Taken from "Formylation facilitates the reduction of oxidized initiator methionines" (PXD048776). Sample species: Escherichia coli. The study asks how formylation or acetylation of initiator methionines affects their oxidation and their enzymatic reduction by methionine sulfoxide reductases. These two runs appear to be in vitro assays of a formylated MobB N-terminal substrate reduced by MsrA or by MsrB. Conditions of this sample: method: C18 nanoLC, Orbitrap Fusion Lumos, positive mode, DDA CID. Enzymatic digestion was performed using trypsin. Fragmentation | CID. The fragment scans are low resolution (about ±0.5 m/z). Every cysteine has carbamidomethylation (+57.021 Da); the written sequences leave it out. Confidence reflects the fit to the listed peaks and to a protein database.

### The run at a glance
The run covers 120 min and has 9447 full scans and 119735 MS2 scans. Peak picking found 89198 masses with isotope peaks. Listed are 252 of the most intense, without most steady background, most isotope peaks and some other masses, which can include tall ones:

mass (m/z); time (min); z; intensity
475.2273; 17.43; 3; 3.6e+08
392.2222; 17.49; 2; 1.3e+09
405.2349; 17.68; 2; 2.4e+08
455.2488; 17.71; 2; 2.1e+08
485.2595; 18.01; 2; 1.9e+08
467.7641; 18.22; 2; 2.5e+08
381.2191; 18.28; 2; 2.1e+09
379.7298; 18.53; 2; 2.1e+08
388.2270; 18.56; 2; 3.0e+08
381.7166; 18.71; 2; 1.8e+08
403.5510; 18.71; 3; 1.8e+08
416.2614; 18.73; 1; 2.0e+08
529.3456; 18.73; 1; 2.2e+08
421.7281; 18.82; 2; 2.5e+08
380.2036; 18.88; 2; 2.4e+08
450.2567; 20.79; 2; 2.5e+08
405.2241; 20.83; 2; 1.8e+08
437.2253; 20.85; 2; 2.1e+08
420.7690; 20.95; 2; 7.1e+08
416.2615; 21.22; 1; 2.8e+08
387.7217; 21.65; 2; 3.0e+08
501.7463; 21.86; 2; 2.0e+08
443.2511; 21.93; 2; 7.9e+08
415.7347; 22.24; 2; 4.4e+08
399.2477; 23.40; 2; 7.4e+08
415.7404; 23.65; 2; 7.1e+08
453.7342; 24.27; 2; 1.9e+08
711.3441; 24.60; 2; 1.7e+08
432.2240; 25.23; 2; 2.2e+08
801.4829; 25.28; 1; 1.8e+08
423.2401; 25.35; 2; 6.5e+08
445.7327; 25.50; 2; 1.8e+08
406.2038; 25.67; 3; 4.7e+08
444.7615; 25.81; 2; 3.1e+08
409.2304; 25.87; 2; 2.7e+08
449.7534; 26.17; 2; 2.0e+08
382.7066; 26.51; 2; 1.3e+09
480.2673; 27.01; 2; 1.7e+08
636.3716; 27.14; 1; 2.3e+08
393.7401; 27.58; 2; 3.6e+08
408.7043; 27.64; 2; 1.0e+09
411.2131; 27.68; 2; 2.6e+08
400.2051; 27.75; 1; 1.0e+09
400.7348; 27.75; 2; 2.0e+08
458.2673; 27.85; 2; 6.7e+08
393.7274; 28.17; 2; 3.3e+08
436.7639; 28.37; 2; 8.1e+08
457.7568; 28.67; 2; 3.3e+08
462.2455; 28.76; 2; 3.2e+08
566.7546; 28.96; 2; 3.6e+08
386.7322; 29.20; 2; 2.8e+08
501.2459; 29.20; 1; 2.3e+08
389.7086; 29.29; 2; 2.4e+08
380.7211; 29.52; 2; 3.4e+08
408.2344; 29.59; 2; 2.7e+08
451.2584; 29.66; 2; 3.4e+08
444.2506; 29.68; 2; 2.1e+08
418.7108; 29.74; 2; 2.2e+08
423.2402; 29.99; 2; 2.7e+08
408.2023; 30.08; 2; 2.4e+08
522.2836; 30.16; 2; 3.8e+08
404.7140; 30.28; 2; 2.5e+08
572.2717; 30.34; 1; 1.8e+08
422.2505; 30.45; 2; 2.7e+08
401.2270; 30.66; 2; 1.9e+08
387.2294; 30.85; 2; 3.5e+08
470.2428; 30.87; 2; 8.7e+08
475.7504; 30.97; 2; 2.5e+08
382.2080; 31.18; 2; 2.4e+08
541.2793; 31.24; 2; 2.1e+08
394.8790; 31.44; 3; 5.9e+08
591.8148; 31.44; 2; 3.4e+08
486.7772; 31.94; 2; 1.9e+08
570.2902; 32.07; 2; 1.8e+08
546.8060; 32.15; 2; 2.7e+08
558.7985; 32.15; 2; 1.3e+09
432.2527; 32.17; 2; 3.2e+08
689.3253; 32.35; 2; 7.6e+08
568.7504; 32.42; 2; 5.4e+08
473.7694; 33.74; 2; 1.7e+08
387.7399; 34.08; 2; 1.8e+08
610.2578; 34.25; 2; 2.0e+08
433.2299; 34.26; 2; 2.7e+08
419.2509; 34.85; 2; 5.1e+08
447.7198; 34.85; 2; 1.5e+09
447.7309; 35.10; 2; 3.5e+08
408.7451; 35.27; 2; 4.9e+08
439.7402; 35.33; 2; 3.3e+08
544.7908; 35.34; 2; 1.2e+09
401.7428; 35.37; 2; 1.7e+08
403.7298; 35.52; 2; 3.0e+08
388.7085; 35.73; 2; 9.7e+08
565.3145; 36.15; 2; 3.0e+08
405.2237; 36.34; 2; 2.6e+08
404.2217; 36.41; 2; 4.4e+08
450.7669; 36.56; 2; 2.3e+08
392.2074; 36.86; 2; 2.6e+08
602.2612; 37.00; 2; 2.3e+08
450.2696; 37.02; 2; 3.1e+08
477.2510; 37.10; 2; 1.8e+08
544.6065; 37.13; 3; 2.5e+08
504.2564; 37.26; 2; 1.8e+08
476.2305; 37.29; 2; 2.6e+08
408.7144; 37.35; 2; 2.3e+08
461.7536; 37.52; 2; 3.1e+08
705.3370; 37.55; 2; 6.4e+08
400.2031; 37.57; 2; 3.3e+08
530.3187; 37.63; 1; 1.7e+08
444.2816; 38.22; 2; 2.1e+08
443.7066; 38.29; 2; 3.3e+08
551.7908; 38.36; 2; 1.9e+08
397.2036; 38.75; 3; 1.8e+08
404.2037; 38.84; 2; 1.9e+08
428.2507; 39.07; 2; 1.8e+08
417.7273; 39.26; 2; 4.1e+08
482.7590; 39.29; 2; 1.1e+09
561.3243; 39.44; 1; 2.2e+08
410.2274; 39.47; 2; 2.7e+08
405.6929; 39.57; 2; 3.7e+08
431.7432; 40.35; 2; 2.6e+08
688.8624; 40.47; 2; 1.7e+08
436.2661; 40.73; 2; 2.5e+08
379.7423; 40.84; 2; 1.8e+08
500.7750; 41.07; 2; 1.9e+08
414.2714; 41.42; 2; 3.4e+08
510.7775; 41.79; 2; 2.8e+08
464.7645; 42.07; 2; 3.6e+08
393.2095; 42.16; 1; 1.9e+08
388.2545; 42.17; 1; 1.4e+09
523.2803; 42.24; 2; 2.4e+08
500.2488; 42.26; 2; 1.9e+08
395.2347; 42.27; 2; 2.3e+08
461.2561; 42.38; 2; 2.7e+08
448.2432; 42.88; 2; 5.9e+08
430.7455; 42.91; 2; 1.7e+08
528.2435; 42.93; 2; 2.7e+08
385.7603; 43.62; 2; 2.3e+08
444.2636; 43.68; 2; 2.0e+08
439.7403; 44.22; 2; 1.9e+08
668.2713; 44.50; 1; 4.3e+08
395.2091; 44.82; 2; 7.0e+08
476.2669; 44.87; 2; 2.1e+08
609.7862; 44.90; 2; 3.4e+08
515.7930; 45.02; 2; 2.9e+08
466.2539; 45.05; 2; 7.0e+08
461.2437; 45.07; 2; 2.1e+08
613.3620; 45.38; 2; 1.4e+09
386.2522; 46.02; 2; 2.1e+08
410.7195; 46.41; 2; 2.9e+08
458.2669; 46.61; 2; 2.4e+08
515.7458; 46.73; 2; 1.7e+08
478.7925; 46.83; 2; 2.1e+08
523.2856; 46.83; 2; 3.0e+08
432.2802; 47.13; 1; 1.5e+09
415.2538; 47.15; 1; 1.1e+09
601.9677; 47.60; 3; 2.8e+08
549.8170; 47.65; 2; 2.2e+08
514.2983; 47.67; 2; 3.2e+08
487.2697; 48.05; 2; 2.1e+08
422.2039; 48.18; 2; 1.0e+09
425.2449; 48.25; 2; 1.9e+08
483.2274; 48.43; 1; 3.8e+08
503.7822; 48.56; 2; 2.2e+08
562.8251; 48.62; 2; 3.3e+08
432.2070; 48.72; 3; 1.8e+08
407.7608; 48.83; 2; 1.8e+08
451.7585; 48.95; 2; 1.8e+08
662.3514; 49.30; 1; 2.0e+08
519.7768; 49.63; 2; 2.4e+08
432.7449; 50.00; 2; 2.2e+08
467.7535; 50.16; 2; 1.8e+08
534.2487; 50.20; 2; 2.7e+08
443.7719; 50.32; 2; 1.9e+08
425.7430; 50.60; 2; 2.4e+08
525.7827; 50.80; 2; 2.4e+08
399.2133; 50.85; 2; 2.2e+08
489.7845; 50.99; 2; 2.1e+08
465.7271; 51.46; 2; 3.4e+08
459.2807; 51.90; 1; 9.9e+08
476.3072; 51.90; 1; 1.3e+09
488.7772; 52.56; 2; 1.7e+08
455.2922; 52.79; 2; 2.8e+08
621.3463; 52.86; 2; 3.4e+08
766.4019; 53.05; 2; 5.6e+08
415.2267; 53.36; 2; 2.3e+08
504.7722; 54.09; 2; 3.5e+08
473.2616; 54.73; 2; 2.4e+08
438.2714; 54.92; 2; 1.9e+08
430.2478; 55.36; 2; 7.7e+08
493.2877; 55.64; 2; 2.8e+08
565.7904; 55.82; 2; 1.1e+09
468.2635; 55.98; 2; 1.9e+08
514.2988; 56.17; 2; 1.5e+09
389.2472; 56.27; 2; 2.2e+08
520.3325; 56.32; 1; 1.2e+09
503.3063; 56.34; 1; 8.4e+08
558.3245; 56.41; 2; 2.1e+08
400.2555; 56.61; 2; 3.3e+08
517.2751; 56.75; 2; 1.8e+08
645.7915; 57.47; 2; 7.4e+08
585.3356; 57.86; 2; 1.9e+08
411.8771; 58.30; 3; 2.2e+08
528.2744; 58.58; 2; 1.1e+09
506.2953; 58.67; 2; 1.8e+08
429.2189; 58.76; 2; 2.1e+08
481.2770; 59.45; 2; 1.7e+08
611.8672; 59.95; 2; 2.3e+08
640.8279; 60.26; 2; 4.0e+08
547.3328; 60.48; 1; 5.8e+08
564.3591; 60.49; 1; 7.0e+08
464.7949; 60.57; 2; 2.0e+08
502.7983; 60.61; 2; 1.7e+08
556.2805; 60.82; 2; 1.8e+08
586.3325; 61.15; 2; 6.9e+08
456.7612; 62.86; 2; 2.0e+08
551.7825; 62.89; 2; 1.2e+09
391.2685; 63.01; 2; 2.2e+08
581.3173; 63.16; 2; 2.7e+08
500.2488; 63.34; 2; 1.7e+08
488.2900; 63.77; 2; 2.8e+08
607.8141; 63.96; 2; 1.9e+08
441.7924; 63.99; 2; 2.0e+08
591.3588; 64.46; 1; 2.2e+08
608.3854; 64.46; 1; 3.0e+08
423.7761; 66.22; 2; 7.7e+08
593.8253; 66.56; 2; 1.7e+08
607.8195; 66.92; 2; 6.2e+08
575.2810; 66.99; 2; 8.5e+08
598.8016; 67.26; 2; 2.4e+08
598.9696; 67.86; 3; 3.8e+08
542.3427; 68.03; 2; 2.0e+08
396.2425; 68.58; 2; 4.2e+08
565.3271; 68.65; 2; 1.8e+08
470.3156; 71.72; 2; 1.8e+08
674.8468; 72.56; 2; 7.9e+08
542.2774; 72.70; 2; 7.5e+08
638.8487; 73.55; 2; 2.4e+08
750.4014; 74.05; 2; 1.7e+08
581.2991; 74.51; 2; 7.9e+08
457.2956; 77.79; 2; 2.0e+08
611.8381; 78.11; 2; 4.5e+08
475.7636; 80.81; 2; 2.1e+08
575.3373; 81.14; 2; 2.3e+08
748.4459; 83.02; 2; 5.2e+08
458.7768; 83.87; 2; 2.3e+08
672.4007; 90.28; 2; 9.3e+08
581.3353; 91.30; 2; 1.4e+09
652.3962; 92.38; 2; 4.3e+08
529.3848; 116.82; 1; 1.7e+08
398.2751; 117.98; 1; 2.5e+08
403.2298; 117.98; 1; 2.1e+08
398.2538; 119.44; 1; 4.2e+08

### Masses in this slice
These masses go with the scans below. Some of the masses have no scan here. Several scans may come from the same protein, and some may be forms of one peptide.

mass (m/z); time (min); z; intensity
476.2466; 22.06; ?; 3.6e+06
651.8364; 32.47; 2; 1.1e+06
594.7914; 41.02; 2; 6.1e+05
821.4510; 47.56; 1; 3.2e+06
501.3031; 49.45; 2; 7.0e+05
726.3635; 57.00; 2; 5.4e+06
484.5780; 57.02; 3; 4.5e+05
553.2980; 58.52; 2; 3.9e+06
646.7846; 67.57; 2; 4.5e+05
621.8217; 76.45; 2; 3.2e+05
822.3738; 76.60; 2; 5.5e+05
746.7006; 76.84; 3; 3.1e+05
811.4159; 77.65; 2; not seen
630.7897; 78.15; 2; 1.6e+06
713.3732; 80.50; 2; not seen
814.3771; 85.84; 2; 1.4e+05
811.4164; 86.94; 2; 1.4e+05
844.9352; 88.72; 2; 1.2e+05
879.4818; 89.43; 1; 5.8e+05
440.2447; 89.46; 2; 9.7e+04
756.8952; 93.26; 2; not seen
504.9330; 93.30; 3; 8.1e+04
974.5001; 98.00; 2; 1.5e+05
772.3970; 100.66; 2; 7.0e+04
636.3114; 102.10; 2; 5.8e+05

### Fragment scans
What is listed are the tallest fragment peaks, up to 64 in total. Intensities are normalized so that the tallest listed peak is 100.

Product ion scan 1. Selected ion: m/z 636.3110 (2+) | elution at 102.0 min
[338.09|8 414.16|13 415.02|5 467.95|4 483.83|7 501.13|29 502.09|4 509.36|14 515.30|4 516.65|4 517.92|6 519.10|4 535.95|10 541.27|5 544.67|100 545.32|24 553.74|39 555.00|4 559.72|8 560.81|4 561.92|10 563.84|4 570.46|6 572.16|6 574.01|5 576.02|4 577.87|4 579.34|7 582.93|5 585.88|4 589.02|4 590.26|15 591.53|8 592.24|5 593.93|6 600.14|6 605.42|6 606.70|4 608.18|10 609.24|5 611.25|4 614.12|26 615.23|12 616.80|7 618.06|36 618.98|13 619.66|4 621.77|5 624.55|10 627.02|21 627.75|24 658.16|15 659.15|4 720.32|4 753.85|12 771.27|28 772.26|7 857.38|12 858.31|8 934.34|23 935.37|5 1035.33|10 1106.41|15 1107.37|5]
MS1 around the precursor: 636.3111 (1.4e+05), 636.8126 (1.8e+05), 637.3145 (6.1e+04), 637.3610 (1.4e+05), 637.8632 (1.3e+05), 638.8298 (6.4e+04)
Annotated peaks: y4 at 501.13 | b7 at 771.27 | y5 at 614.12 | b8 at 934.34 | parent-H2O²⁺ at 627.02 | b6 at 658.16 | b10 at 1106.41 | y5 iso1 at 615.23 | b9 at 1035.33 | y3 at 338.09 | b7 iso1 at 772.26 | b8 iso1 at 935.37 | b10 iso1 at 1107.37 | b6 iso1 at 659.15 | y4 iso1 at 502.09
Suggested sequence: QDVTDVLYTAF, high

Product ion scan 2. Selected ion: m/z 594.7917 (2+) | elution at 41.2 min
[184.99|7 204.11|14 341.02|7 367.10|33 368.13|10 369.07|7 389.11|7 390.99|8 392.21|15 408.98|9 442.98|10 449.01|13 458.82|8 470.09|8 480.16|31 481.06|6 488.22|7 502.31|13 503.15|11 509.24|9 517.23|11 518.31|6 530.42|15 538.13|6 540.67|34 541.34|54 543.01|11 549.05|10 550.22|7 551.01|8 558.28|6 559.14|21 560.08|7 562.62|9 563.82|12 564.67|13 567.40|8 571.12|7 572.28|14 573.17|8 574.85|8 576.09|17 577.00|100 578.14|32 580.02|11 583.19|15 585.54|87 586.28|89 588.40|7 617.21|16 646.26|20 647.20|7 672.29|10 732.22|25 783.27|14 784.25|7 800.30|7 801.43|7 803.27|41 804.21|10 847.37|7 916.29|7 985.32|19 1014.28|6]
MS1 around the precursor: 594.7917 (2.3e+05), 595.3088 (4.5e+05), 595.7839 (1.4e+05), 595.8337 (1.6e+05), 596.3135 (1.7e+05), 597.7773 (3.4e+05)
Annotated peaks: parent-H2O²⁺ at 585.54 | y7 at 803.27 | y6²⁺ at 367.10 | y6 at 732.22 | y11²⁺ at 559.14 | y9-H2O at 985.32 | y5 at 617.21 | b7 at 572.28 | y9²⁺ at 502.31 | y7 iso1 at 804.21 | y4 at 470.09 | y8²⁺ at 458.82 | y8 at 916.29 | b11 at 1014.28
Suggested sequence: AGGSIADFTGHR, high

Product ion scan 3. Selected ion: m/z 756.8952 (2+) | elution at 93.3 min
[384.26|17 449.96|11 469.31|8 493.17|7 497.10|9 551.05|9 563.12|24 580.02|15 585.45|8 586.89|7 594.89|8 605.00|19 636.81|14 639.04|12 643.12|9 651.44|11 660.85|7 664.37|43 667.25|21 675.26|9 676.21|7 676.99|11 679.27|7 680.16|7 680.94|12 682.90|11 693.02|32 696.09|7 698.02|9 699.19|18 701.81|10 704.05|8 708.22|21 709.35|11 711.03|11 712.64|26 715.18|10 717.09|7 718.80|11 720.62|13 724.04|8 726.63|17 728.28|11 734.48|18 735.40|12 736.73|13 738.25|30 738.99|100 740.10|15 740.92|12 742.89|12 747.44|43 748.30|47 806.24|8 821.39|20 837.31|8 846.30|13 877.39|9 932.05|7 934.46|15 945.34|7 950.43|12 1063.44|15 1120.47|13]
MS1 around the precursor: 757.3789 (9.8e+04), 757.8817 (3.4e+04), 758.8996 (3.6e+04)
Annotated peaks: y12²⁺ at 664.37 | y4 at 563.12 | b7 at 667.25 | b11 at 1063.44 | y7 at 846.30 | b10 at 950.43 | y3 at 449.96 | b6-NH3 at 551.05 | b9 at 837.31 | y5 at 676.21 | y8 at 945.34
Suggested sequence: ANPDAVVVAIICDR, high

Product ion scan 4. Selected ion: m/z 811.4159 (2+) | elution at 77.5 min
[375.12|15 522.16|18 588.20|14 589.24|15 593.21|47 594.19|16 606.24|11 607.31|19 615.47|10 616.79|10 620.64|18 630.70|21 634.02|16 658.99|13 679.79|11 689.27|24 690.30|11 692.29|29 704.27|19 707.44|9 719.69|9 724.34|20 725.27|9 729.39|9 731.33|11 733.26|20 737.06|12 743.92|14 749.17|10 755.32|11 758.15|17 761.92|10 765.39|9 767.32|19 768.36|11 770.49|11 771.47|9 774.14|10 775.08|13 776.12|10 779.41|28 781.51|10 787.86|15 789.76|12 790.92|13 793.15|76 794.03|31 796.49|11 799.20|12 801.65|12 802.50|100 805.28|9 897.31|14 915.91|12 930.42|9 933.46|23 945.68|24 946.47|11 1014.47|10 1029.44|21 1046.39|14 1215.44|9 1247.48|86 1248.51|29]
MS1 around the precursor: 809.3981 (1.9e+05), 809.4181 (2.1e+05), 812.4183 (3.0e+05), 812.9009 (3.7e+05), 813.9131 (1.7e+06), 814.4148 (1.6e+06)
Annotated peaks: parent-H2O²⁺ at 802.50 | y12 at 1247.48 | y5 at 593.21 | y12 iso1 at 1248.51 | y6 at 692.29 | b7 at 689.27 | y8 at 933.46 | b10 at 1029.44 | y13²⁺ at 733.26 | y4 at 522.16 | y5 iso1 at 594.19 | b3 at 375.12 | y9 at 1046.39 | b7 iso1 at 690.30 | y14²⁺ at 761.92 | y7 at 805.28 | b9 at 930.42 | b12 at 1215.44
Suggested sequence: VGW(diox)GGSLQLVADM(ox)IK, fairly high

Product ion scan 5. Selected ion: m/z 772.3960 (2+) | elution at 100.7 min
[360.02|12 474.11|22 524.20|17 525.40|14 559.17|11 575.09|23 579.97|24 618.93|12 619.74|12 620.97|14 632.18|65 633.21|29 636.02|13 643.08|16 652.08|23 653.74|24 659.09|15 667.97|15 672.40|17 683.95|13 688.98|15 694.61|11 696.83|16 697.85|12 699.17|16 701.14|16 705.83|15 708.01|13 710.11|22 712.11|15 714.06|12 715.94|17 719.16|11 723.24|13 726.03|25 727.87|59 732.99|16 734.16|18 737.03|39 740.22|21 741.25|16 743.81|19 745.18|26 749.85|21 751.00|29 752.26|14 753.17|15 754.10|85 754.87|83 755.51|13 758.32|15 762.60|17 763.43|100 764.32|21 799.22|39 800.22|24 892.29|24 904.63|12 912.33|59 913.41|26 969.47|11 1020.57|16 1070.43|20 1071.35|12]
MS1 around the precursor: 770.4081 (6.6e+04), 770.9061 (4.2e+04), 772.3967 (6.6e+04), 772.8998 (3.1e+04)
Annotated peaks: parent-H2O²⁺ at 763.43 | y6 at 632.18 | b8 at 912.33 | b7 at 799.22 | y6 iso1 at 633.21 | y7 at 745.18 | b8 iso1 at 913.41 | b7 iso1 at 800.22 | y8 at 892.29 | y5 at 575.09 | b6 at 652.08 | y4 at 474.11 | b10 at 1070.43 | b5 at 524.20 | y3 at 360.02 | b10 iso1 at 1071.35
Suggested sequence: (pyro)-QAVLEQFLGTNGQR, high

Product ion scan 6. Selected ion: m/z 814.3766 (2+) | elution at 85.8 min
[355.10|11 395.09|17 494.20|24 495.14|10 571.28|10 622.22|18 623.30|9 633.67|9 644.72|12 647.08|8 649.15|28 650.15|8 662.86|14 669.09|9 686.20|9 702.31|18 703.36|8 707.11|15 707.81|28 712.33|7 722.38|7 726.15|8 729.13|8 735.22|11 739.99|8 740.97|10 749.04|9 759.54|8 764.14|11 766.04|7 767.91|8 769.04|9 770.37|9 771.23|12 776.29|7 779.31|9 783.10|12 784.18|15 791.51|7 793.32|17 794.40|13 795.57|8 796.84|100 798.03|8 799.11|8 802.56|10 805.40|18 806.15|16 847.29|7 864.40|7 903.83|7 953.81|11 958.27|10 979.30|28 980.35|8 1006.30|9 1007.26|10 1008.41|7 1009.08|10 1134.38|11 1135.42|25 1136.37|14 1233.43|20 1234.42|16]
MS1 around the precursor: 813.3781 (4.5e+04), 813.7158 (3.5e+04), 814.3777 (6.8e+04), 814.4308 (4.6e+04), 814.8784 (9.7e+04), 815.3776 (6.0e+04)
Annotated peaks: y8 at 979.30 | b6 at 649.15 | y10 at 1135.42 | y4 at 494.20 | b11 at 1233.43 | y5 at 622.22 | parent-H2O²⁺ at 805.40 | y3 at 395.09 | b11 iso1 at 1234.42 | y10 iso1 at 1136.37 | y6 at 735.22 | b7 at 764.14 | b10 at 1134.38 | y4 iso1 at 495.14 | b9 at 1006.30 | y5 iso1 at 623.30 | y11²⁺ at 633.67 | b6 iso1 at 650.15 | y8 iso1 at 980.35 | y7-NH3 at 847.29 | y7 at 864.40
Suggested sequence: DVFMGVDELQVGM(diox)R, fairly high

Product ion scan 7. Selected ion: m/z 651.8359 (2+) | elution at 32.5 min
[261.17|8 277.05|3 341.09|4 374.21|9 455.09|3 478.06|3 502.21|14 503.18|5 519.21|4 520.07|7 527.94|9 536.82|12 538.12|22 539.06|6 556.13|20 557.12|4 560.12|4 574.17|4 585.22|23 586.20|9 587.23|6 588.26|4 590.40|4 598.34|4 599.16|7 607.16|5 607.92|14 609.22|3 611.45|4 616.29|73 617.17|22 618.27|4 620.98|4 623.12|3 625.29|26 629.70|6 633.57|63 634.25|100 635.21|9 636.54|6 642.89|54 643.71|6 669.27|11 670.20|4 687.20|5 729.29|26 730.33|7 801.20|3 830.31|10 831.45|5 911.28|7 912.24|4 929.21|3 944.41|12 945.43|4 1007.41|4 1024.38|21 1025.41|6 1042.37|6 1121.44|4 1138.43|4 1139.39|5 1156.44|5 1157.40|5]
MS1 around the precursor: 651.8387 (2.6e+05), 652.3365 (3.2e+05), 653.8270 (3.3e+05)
Annotated peaks: y5 at 616.29 | parent-H2O²⁺ at 642.89 | y6 at 729.29 | y5 iso1 at 617.17 | b9-H2O at 1024.38 | b5-H2O at 556.13 | y4 at 502.21 | y8 at 944.41 | y9²⁺ at 536.82 | b6-H2O at 669.27 | y7 at 830.31 | y3 at 374.21 | y9-H2O²⁺ at 527.94 | y2 at 261.17 | y5-NH3 at 599.16 | b8-H2O at 911.28 | y6 iso1 at 730.33 | b9 at 1042.37 | y7 iso1 at 831.45 | b10 at 1156.44 | y4 iso1 at 503.18 | b6 at 687.20 | b10-NH3 at 1139.39 | b5 at 574.17 | b10-H2O at 1138.43 | y8 iso1 at 945.43 | b3-H2O at 341.09 | b8 at 929.21 | b7 at 801.20 | b4-H2O at 455.09
Suggested sequence: ETQNTLNQLNK, high

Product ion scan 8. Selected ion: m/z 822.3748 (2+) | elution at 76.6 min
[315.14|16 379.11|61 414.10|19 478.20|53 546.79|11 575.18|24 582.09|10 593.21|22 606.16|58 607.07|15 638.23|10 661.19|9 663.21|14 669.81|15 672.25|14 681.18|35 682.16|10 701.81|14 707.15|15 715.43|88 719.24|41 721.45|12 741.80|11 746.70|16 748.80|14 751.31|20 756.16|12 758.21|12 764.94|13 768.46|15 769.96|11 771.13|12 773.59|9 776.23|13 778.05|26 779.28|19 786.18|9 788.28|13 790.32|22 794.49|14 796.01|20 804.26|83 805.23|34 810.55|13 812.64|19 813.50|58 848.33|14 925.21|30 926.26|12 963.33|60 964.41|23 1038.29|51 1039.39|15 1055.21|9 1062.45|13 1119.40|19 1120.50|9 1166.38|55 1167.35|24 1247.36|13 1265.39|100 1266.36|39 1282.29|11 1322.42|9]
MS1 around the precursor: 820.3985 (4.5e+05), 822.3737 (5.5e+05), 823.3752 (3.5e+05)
Annotated peaks: b11 at 1265.39 | y12²⁺ at 715.43 | y3 at 379.11 | y8 at 963.33 | parent-H2O²⁺ at 813.50 | y5 at 606.16 | b10 at 1166.38 | y4 at 478.20 | b9 at 1038.29 | y6 at 719.24 | b11 iso1 at 1266.36 | b6 at 681.18 | b8 at 925.21 | b10 iso1 at 1167.35 | y8 iso1 at 964.41 | y10 at 1119.40 | b9 iso1 at 1039.39 | y5 iso1 at 607.07 | y7 at 848.33 | b6-H2O at 663.21 | y9 at 1062.45 | y13²⁺ at 764.94 | b11-H2O at 1247.36 | b8 iso1 at 926.26 | b6 iso1 at 682.16 | b5 at 582.09 | y10 iso1 at 1120.50 | b12 at 1322.42
Suggested sequence: DVFM(diox)GVDELQVGM(ox)R, fairly high

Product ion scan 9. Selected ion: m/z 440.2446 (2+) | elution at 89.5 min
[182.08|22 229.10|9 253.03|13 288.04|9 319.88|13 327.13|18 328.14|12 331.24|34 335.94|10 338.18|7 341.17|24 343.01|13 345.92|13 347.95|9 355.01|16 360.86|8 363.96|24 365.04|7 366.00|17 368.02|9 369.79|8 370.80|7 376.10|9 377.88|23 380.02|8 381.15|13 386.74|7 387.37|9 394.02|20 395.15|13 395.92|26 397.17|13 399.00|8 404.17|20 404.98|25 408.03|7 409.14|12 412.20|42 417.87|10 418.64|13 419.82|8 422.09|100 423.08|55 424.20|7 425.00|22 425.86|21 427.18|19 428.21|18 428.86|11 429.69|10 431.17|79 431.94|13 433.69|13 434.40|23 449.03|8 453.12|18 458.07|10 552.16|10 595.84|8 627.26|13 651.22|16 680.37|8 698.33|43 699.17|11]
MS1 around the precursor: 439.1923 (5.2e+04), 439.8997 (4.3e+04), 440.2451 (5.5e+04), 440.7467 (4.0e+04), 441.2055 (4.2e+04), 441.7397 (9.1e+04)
Annotated peaks: parent-H2O²⁺ at 431.17 | b7 at 698.33 | y1 at 182.08 | b4 at 427.18 | y4 at 453.12 | y6 at 651.22 | y2 at 253.03 | b6 at 627.26 | b3 at 328.14 | b4-H2O at 409.14 | b7 iso1 at 699.17 | y5 at 552.16 | b2 at 229.10
Suggested sequence: DLVVSLAY, high

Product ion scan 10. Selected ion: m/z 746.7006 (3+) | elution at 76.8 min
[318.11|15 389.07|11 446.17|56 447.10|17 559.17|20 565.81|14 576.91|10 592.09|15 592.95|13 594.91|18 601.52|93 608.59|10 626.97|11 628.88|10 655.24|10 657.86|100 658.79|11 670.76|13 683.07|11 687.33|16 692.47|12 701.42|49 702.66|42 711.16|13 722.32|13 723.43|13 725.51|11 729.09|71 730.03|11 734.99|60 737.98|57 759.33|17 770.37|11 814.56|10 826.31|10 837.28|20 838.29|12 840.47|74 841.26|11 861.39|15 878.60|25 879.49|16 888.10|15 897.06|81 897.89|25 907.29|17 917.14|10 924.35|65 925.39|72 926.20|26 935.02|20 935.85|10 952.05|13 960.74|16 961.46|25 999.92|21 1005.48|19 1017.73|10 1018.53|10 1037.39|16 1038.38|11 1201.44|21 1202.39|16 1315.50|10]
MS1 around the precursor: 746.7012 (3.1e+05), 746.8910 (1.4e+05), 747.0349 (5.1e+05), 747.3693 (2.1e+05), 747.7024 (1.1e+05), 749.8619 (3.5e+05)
Annotated peaks: b14²⁺ at 657.86 | b13²⁺ at 601.52 | b18²⁺ at 897.06 | b17²⁺ at 840.47 | b19²⁺ at 925.39 | y9 at 924.35 | y5 at 446.17 | b15²⁺ at 701.42 | b13 at 1201.44 | y6 at 559.17 | y8 at 837.28 | b8 at 759.33 | y9-NH3 at 907.29 | y5 iso1 at 447.10 | b13 iso1 at 1202.39 | y10 at 1037.39 | y3 at 318.11 | b12²⁺ at 565.81 | b20-H2O²⁺ at 952.05 | y7 at 722.32 | b15-H2O²⁺ at 692.47 | y8 iso1 at 838.29 | y10 iso1 at 1038.38 | y14²⁺ at 683.07 | y4 at 389.07
Suggested sequence: VIGTATSEN(deam)GAQAISDYLGANGK, fairly high; else VIGTATSENGAQ(deam)AISDYLGANGK, very low
Localization is not certain.

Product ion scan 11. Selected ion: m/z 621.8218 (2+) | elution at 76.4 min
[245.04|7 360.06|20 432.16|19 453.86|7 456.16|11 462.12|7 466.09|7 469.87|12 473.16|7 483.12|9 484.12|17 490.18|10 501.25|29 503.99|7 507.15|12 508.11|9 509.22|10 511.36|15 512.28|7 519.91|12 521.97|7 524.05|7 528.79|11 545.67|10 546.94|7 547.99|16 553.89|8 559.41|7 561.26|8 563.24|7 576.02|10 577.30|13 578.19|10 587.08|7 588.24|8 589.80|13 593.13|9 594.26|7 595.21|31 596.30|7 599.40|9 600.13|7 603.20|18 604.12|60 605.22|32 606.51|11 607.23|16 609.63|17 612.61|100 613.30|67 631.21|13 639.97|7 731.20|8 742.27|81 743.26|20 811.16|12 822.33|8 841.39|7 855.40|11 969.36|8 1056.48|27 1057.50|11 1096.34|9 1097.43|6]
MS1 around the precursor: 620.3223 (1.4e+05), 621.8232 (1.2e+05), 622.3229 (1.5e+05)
Annotated peaks: parent-H2O²⁺ at 612.61 | y6 at 742.27 | y5 at 595.21 | b5 at 501.25 | y9 at 1056.48 | y6 iso1 at 743.26 | a4 at 360.06 | y4 at 432.16 | b5-NH3 at 484.12 | b6-NH3 at 631.21 | b7 at 811.16 | y9²⁺ at 528.79 | y7 at 855.40 | y9 iso1 at 1057.50 | b5-H2O at 483.12 | y10²⁺ at 593.13 | b10 at 1096.34 | y8 at 969.36 | a5 at 473.16 | y5 iso1 at 596.30 | b10 iso1 at 1097.43
Suggested sequence: GESNLFYTLAK, high

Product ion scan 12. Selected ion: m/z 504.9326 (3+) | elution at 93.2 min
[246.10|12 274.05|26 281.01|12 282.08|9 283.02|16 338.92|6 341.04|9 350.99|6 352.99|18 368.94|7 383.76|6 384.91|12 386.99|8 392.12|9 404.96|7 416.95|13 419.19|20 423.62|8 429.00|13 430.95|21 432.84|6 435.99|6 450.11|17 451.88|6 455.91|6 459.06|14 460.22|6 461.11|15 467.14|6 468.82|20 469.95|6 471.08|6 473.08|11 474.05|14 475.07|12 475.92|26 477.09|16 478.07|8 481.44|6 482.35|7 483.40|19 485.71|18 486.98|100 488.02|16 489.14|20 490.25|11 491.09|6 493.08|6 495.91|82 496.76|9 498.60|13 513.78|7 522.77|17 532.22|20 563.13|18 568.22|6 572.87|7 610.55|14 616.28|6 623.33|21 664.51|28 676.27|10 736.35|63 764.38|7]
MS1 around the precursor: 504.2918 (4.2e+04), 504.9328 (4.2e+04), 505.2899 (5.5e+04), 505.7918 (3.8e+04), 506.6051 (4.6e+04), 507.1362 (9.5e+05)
Same neutral mass as scan 3, at another charge and at about the same time. Recurring here: scan 3's y3, y4, y5 and y12²⁺.
Annotated peaks: y12²⁺ at 664.51 | b10²⁺ at 475.92 | b9²⁺ at 419.19 | b11²⁺ at 532.22 | y4 at 563.13 | y3 at 450.11 | y9²⁺ at 522.77 | b3 at 283.02 | y8²⁺ at 473.08 | y5 at 676.27 | y7²⁺ at 423.62 | b6 at 568.22 | b8²⁺ at 383.76
Suggested sequence: ANPDAVVVAIICDR, high

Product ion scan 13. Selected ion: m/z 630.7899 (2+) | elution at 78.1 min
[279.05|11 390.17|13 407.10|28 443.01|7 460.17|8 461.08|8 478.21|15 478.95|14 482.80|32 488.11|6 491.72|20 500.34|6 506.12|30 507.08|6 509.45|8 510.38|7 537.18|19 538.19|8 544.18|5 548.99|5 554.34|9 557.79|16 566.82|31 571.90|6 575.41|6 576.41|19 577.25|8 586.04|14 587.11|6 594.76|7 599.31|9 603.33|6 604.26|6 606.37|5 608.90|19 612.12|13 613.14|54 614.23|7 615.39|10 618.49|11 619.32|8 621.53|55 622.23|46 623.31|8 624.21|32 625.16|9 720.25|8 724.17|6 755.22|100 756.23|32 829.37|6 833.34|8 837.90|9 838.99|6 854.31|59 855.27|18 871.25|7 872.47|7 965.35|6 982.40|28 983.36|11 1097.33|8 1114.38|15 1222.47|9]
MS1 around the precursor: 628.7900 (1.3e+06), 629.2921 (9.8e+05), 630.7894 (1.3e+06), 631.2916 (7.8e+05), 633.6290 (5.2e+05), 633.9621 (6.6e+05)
Annotated peaks: y6 at 755.22 | y7 at 854.31 | parent-H2O²⁺ at 621.53 | y8-H2O²⁺ at 482.80 | y5 at 624.21 | y6 iso1 at 756.23 | b4 at 506.12 | y8 at 982.40 | b3 at 407.10 | y8²⁺ at 491.72 | y4 at 537.18 | y7 iso1 at 855.27 | a4 at 478.21 | b9 at 1114.38 | y3 at 390.17 | y8 iso1 at 983.36 | b2 at 279.05 | y5 iso1 at 625.16 | y4 iso1 at 538.19 | b7 at 871.25 | b6 at 724.17 | b4 iso1 at 507.08 | b4-H2O at 488.11 | y8-NH3 at 965.35
Suggested sequence: YDQVMSFGWK, high

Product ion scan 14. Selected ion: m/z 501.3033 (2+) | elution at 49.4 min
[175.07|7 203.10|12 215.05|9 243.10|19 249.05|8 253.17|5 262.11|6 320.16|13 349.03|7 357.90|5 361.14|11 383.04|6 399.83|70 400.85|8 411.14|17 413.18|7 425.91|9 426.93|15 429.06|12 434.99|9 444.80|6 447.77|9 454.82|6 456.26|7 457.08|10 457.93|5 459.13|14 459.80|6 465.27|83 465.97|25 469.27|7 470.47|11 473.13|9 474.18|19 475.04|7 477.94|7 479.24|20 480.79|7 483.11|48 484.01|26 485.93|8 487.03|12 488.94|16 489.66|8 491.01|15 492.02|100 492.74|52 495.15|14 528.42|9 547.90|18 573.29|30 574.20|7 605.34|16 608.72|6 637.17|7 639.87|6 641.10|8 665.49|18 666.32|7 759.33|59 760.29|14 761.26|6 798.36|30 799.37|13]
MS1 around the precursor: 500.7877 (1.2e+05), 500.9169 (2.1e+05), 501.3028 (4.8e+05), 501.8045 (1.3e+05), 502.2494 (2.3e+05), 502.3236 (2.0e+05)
Annotated peaks: parent-H2O²⁺ at 492.02 | y7 at 759.33 | y5 at 573.29 | y4 at 474.18 | b2 at 243.10 | b4-H2O at 411.14 | y7 iso1 at 760.29 | b4 at 429.06 | y3 at 361.14 | a2 at 215.05 | b5 at 528.42 | y4-H2O at 456.26 | y4 iso1 at 475.04 | y5 iso1 at 574.20 | y1 at 175.07 | y2 at 262.11 | y8²⁺ at 444.80
Suggested sequence: LESVVIVSR, high

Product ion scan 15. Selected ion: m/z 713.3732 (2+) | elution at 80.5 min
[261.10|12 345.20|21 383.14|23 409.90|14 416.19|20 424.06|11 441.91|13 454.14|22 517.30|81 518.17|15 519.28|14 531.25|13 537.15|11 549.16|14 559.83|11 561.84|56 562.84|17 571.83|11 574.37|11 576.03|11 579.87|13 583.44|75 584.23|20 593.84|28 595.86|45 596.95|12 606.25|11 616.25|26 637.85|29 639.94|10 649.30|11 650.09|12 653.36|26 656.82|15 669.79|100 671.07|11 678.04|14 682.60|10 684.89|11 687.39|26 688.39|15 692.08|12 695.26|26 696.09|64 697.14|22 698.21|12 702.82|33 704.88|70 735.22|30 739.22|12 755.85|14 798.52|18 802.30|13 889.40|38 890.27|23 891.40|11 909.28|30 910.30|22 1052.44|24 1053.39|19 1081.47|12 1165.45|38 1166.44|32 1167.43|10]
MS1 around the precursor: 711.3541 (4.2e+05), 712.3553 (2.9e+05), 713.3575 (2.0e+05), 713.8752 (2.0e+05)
Annotated peaks: y5 at 517.30 | y11²⁺ at 583.44 | y11 at 1165.45 | y9 at 889.40 | y11 iso1 at 1166.44 | b8 at 909.28 | y7 at 687.39 | y6 at 616.25 | y10 at 1052.44 | y9 iso1 at 890.27 | b8 iso1 at 910.30 | y3 at 345.20 | y4 at 416.19 | y10 iso1 at 1053.39 | y7 iso1 at 688.39 | y12²⁺ at 656.82 | y5 iso1 at 518.17 | y8 at 802.30 | b10 at 1081.47 | b2 at 261.10 | b6 at 739.22 | b4 at 537.15 | b5-H2O at 606.25
Suggested sequence: LFLM(diox)SDAVTAGLR, fairly high

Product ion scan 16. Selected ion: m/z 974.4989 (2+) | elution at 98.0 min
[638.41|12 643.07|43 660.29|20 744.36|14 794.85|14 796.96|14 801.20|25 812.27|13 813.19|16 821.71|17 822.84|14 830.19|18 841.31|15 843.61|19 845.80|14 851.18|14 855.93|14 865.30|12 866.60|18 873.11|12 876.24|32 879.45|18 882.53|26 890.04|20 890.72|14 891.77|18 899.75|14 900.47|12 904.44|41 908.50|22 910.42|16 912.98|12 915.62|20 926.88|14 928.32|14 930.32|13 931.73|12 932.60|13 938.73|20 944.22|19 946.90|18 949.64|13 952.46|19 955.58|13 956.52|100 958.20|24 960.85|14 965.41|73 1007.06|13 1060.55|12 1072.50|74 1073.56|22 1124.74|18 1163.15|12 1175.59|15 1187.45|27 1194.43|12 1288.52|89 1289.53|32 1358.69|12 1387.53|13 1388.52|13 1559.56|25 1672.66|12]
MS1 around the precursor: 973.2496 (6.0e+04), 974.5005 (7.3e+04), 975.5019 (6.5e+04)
Annotated peaks: no ion series assigned
Suggested sequence: no peptide assigned

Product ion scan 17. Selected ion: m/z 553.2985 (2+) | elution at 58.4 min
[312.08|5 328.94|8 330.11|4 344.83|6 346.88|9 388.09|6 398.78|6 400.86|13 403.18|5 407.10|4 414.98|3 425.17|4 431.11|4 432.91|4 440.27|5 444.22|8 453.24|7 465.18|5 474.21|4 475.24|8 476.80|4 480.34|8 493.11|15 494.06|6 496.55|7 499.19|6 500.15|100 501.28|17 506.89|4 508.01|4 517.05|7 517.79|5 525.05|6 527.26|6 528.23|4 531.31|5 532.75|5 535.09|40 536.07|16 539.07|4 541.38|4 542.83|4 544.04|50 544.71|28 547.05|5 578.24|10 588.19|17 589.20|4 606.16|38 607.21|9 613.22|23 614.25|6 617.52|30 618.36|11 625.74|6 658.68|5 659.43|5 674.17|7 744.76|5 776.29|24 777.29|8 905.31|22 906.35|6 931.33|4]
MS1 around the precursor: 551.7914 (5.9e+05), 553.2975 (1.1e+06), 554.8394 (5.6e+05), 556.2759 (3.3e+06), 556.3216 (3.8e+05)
Annotated peaks: y4 at 500.15 | parent-H2O²⁺ at 544.04 | b5 at 606.16 | y6 at 776.29 | y5 at 613.22 | y7 at 905.31 | y4 iso1 at 501.28 | b5-H2O at 588.19 | b4 at 493.11 | a5 at 578.24 | b5 iso1 at 607.21 | y7-H2O²⁺ at 444.22 | y6 iso1 at 777.29 | y7 iso1 at 906.35 | y5 iso1 at 614.25 | b4 iso1 at 494.06 | y3 at 403.18 | b3-H2O at 312.08 | b5-H2O iso1 at 589.20 | b8 at 931.33
Suggested sequence: LSEYLPEVR, high

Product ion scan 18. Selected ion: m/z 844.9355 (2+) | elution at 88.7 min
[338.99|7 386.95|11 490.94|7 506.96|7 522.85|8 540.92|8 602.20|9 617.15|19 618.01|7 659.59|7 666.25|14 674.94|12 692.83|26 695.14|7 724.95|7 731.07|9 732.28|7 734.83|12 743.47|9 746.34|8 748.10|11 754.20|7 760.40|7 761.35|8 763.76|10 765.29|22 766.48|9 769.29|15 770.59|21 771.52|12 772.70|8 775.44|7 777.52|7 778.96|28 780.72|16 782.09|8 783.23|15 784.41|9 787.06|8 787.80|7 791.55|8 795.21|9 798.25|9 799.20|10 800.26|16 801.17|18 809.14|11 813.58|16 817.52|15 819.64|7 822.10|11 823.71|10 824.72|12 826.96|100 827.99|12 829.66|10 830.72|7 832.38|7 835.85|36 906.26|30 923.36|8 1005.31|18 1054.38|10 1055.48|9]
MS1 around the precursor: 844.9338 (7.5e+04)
Annotated peaks: parent-H2O²⁺ at 835.85 | y10 at 906.26 | b8-H2O at 765.29 | y7 at 617.15 | y11 at 1005.31 | b8 at 783.23 | b7-H2O at 666.25 | y8 at 748.10 | b8 iso1 at 784.41 | b8-H2O iso1 at 766.48 | y7 iso1 at 618.01 | y9-NH3 at 832.38
Suggested sequence: IITIGSVVGTMGNGGQAN, low

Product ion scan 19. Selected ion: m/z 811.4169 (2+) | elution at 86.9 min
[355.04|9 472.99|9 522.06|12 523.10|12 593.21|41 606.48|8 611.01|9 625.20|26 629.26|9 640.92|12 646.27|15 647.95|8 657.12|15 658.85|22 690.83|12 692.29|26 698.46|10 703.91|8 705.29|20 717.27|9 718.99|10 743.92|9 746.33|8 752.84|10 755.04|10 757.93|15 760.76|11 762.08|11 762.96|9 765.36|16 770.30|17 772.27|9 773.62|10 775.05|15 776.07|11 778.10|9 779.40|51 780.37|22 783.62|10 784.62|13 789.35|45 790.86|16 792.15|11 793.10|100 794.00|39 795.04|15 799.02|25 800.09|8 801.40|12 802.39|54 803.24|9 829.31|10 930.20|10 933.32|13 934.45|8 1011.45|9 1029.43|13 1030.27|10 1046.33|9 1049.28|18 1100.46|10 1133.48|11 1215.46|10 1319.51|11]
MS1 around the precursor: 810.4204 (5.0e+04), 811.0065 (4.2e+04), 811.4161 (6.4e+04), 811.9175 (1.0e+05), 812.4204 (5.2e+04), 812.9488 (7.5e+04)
The same precursor as scan 4, but 9 min later. Shared peaks include scan 4's b10, b12, y4, y5, y6, y8, y9 and y14²⁺.
Annotated peaks: parent-H2O²⁺ at 802.39 | y5 at 593.21 | y6 at 692.29 | y8 at 933.32 | b10 at 1029.43 | y4 at 522.06 | y10 at 1133.48 | y14²⁺ at 762.08 | b11 at 1100.46 | b12 at 1215.46 | b10 iso1 at 1030.27 | b9 at 930.20 | b10-H2O at 1011.45 | y9 at 1046.33 | y8 iso1 at 934.45
Suggested sequence: VGW(diox)GGSLQLVADM(ox)IK, medium

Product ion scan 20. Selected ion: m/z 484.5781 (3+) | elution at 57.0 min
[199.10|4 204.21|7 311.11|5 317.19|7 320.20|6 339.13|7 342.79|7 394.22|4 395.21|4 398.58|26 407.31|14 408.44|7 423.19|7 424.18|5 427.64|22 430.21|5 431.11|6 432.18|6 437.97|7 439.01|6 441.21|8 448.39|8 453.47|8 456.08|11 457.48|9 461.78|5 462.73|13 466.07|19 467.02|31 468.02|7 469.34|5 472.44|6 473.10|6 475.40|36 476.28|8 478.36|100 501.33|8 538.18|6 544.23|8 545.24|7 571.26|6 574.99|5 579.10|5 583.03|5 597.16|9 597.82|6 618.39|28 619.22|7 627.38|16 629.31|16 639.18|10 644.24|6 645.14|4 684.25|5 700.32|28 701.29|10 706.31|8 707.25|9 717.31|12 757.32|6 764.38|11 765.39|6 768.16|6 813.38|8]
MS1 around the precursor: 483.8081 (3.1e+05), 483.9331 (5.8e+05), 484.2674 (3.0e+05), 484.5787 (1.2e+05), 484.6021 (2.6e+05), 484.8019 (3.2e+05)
Annotated peaks: y11-H2O²⁺ at 618.39 | y11²⁺ at 627.38 | b8²⁺ at 407.31 | y5 at 639.18 | b8 at 813.38 | y7²⁺ at 441.21 | y3 at 423.19 | y4 at 538.18 | b6 at 571.26 | b2 at 199.10
Suggested sequence: VVAPGFIETDM(ox)TR, high

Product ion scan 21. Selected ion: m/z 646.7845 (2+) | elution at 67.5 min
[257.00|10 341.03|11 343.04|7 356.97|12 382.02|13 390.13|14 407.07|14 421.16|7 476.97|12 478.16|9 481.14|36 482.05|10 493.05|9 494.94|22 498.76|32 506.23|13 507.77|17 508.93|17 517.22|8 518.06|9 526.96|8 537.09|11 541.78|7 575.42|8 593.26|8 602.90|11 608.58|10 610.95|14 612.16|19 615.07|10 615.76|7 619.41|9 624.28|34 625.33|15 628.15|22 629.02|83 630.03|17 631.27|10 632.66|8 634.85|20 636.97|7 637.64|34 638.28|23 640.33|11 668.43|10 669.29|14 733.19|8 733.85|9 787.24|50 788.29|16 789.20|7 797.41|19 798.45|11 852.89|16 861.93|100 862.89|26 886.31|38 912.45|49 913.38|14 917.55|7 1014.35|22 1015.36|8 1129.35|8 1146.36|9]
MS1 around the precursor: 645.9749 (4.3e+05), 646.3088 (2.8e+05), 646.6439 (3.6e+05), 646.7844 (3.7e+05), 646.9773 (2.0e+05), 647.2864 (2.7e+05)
Relative to scan 13, the neutral mass is about 31.99 Da heavier. Recurring here: scan 13's b3, b4, y3, y4 and y5. Shifted by that mass, divided by the ion's charge: that scan's b9 to 1146.36, y6 to 787.24, y7 to 886.31, y8 to 1014.35, y8²⁺ to 507.77.
Annotated peaks: y6 at 787.24 | y7 at 886.31 | parent-H2O²⁺ at 637.64 | y5 at 624.28 | y8-H2O²⁺ at 498.76 | y8 at 1014.35 | y8²⁺ at 507.77 | y6 iso1 at 788.29 | y5 iso1 at 625.33 | b5 at 669.29 | b3 at 407.07 | y3 at 390.13 | b4 at 506.23 | y4 at 537.09 | b9 at 1146.36 | y8 iso1 at 1015.36
Suggested sequence: YDQVM(diox)SFGWK, fairly high

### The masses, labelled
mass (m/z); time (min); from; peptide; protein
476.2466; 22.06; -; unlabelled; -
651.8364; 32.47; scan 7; ETQNTLNQLNK; envC
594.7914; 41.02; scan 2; AGGSIADFTGHR; appA
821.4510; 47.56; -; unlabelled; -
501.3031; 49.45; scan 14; LESVVIVSR; appA
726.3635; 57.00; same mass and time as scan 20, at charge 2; VVAPGFIETDM(ox)TR; fabG
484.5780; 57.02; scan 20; VVAPGFIETDM(ox)TR; fabG
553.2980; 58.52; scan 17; LSEYLPEVR; fliL
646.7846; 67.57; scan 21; YDQVM(diox)SFGWK; nuoH
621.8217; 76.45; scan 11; GESNLFYTLAK; phoQ
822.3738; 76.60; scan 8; DVFM(diox)GVDELQVGM(ox)R; slyD
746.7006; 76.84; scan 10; VIGTATSEN(deam)GAQAISDYLGANGK (site uncertain); fabG
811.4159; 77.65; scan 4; VGW(diox)GGSLQLVADM(ox)IK; nuoH
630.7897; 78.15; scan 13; YDQVMSFGWK; nuoH
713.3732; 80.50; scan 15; LFLM(diox)SDAVTAGLR; ychN
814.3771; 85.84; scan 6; DVFMGVDELQVGM(diox)R; slyD
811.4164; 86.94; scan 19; VGW(diox)GGSLQLVADM(ox)IK (uncertain); nuoH, if the peptide is right
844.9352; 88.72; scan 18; IITIGSVVGTMGNGGQAN (uncertain); fabG, if the peptide is right
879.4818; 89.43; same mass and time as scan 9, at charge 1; DLVVSLAY; slyD
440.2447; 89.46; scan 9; DLVVSLAY; slyD
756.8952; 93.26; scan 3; ANPDAVVVAIICDR; cysM
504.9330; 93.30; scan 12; ANPDAVVVAIICDR; cysM
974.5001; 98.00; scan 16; unlabelled; -
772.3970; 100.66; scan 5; (pyro)-QAVLEQFLGTNGQR; coaA
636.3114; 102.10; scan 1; QDVTDVLYTAF; fliL

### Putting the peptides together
- Scans 1 and 17: 2 peptides of Flagellar protein FliL (fliL, P0ABY0). These scans cover residues 90-98 and 141-151 of its 154 residues.
- Scans 2 and 14: 2 peptides of Phytase AppA (appA, P07102). These scans cover residues 30-38 and 170-181 of its 432 residues.
- Scans 4, 13 and 21: 2 peptides of NADH-quinone oxidoreductase subunit H (nuoH, P0AFD5). These scans cover residues 52-66 and 294-303 of its 325 residues. Scan 19 may belong here too.
- Scans 6, 8 and 9: 2 peptides of FKBP-type peptidyl-prolyl cis-trans isomerase SlyD (slyD, P0A9L1). These scans cover residues 6-13 and 82-95 of its 196 residues.
- Scans 10 and 20: 2 peptides of 3-oxoacyl-[acyl-carrier-protein] reductase FabG (fabG, P0AEK2). These scans cover residues 32-54 and 178-190 of its 244 residues. Scan 18 may belong here too.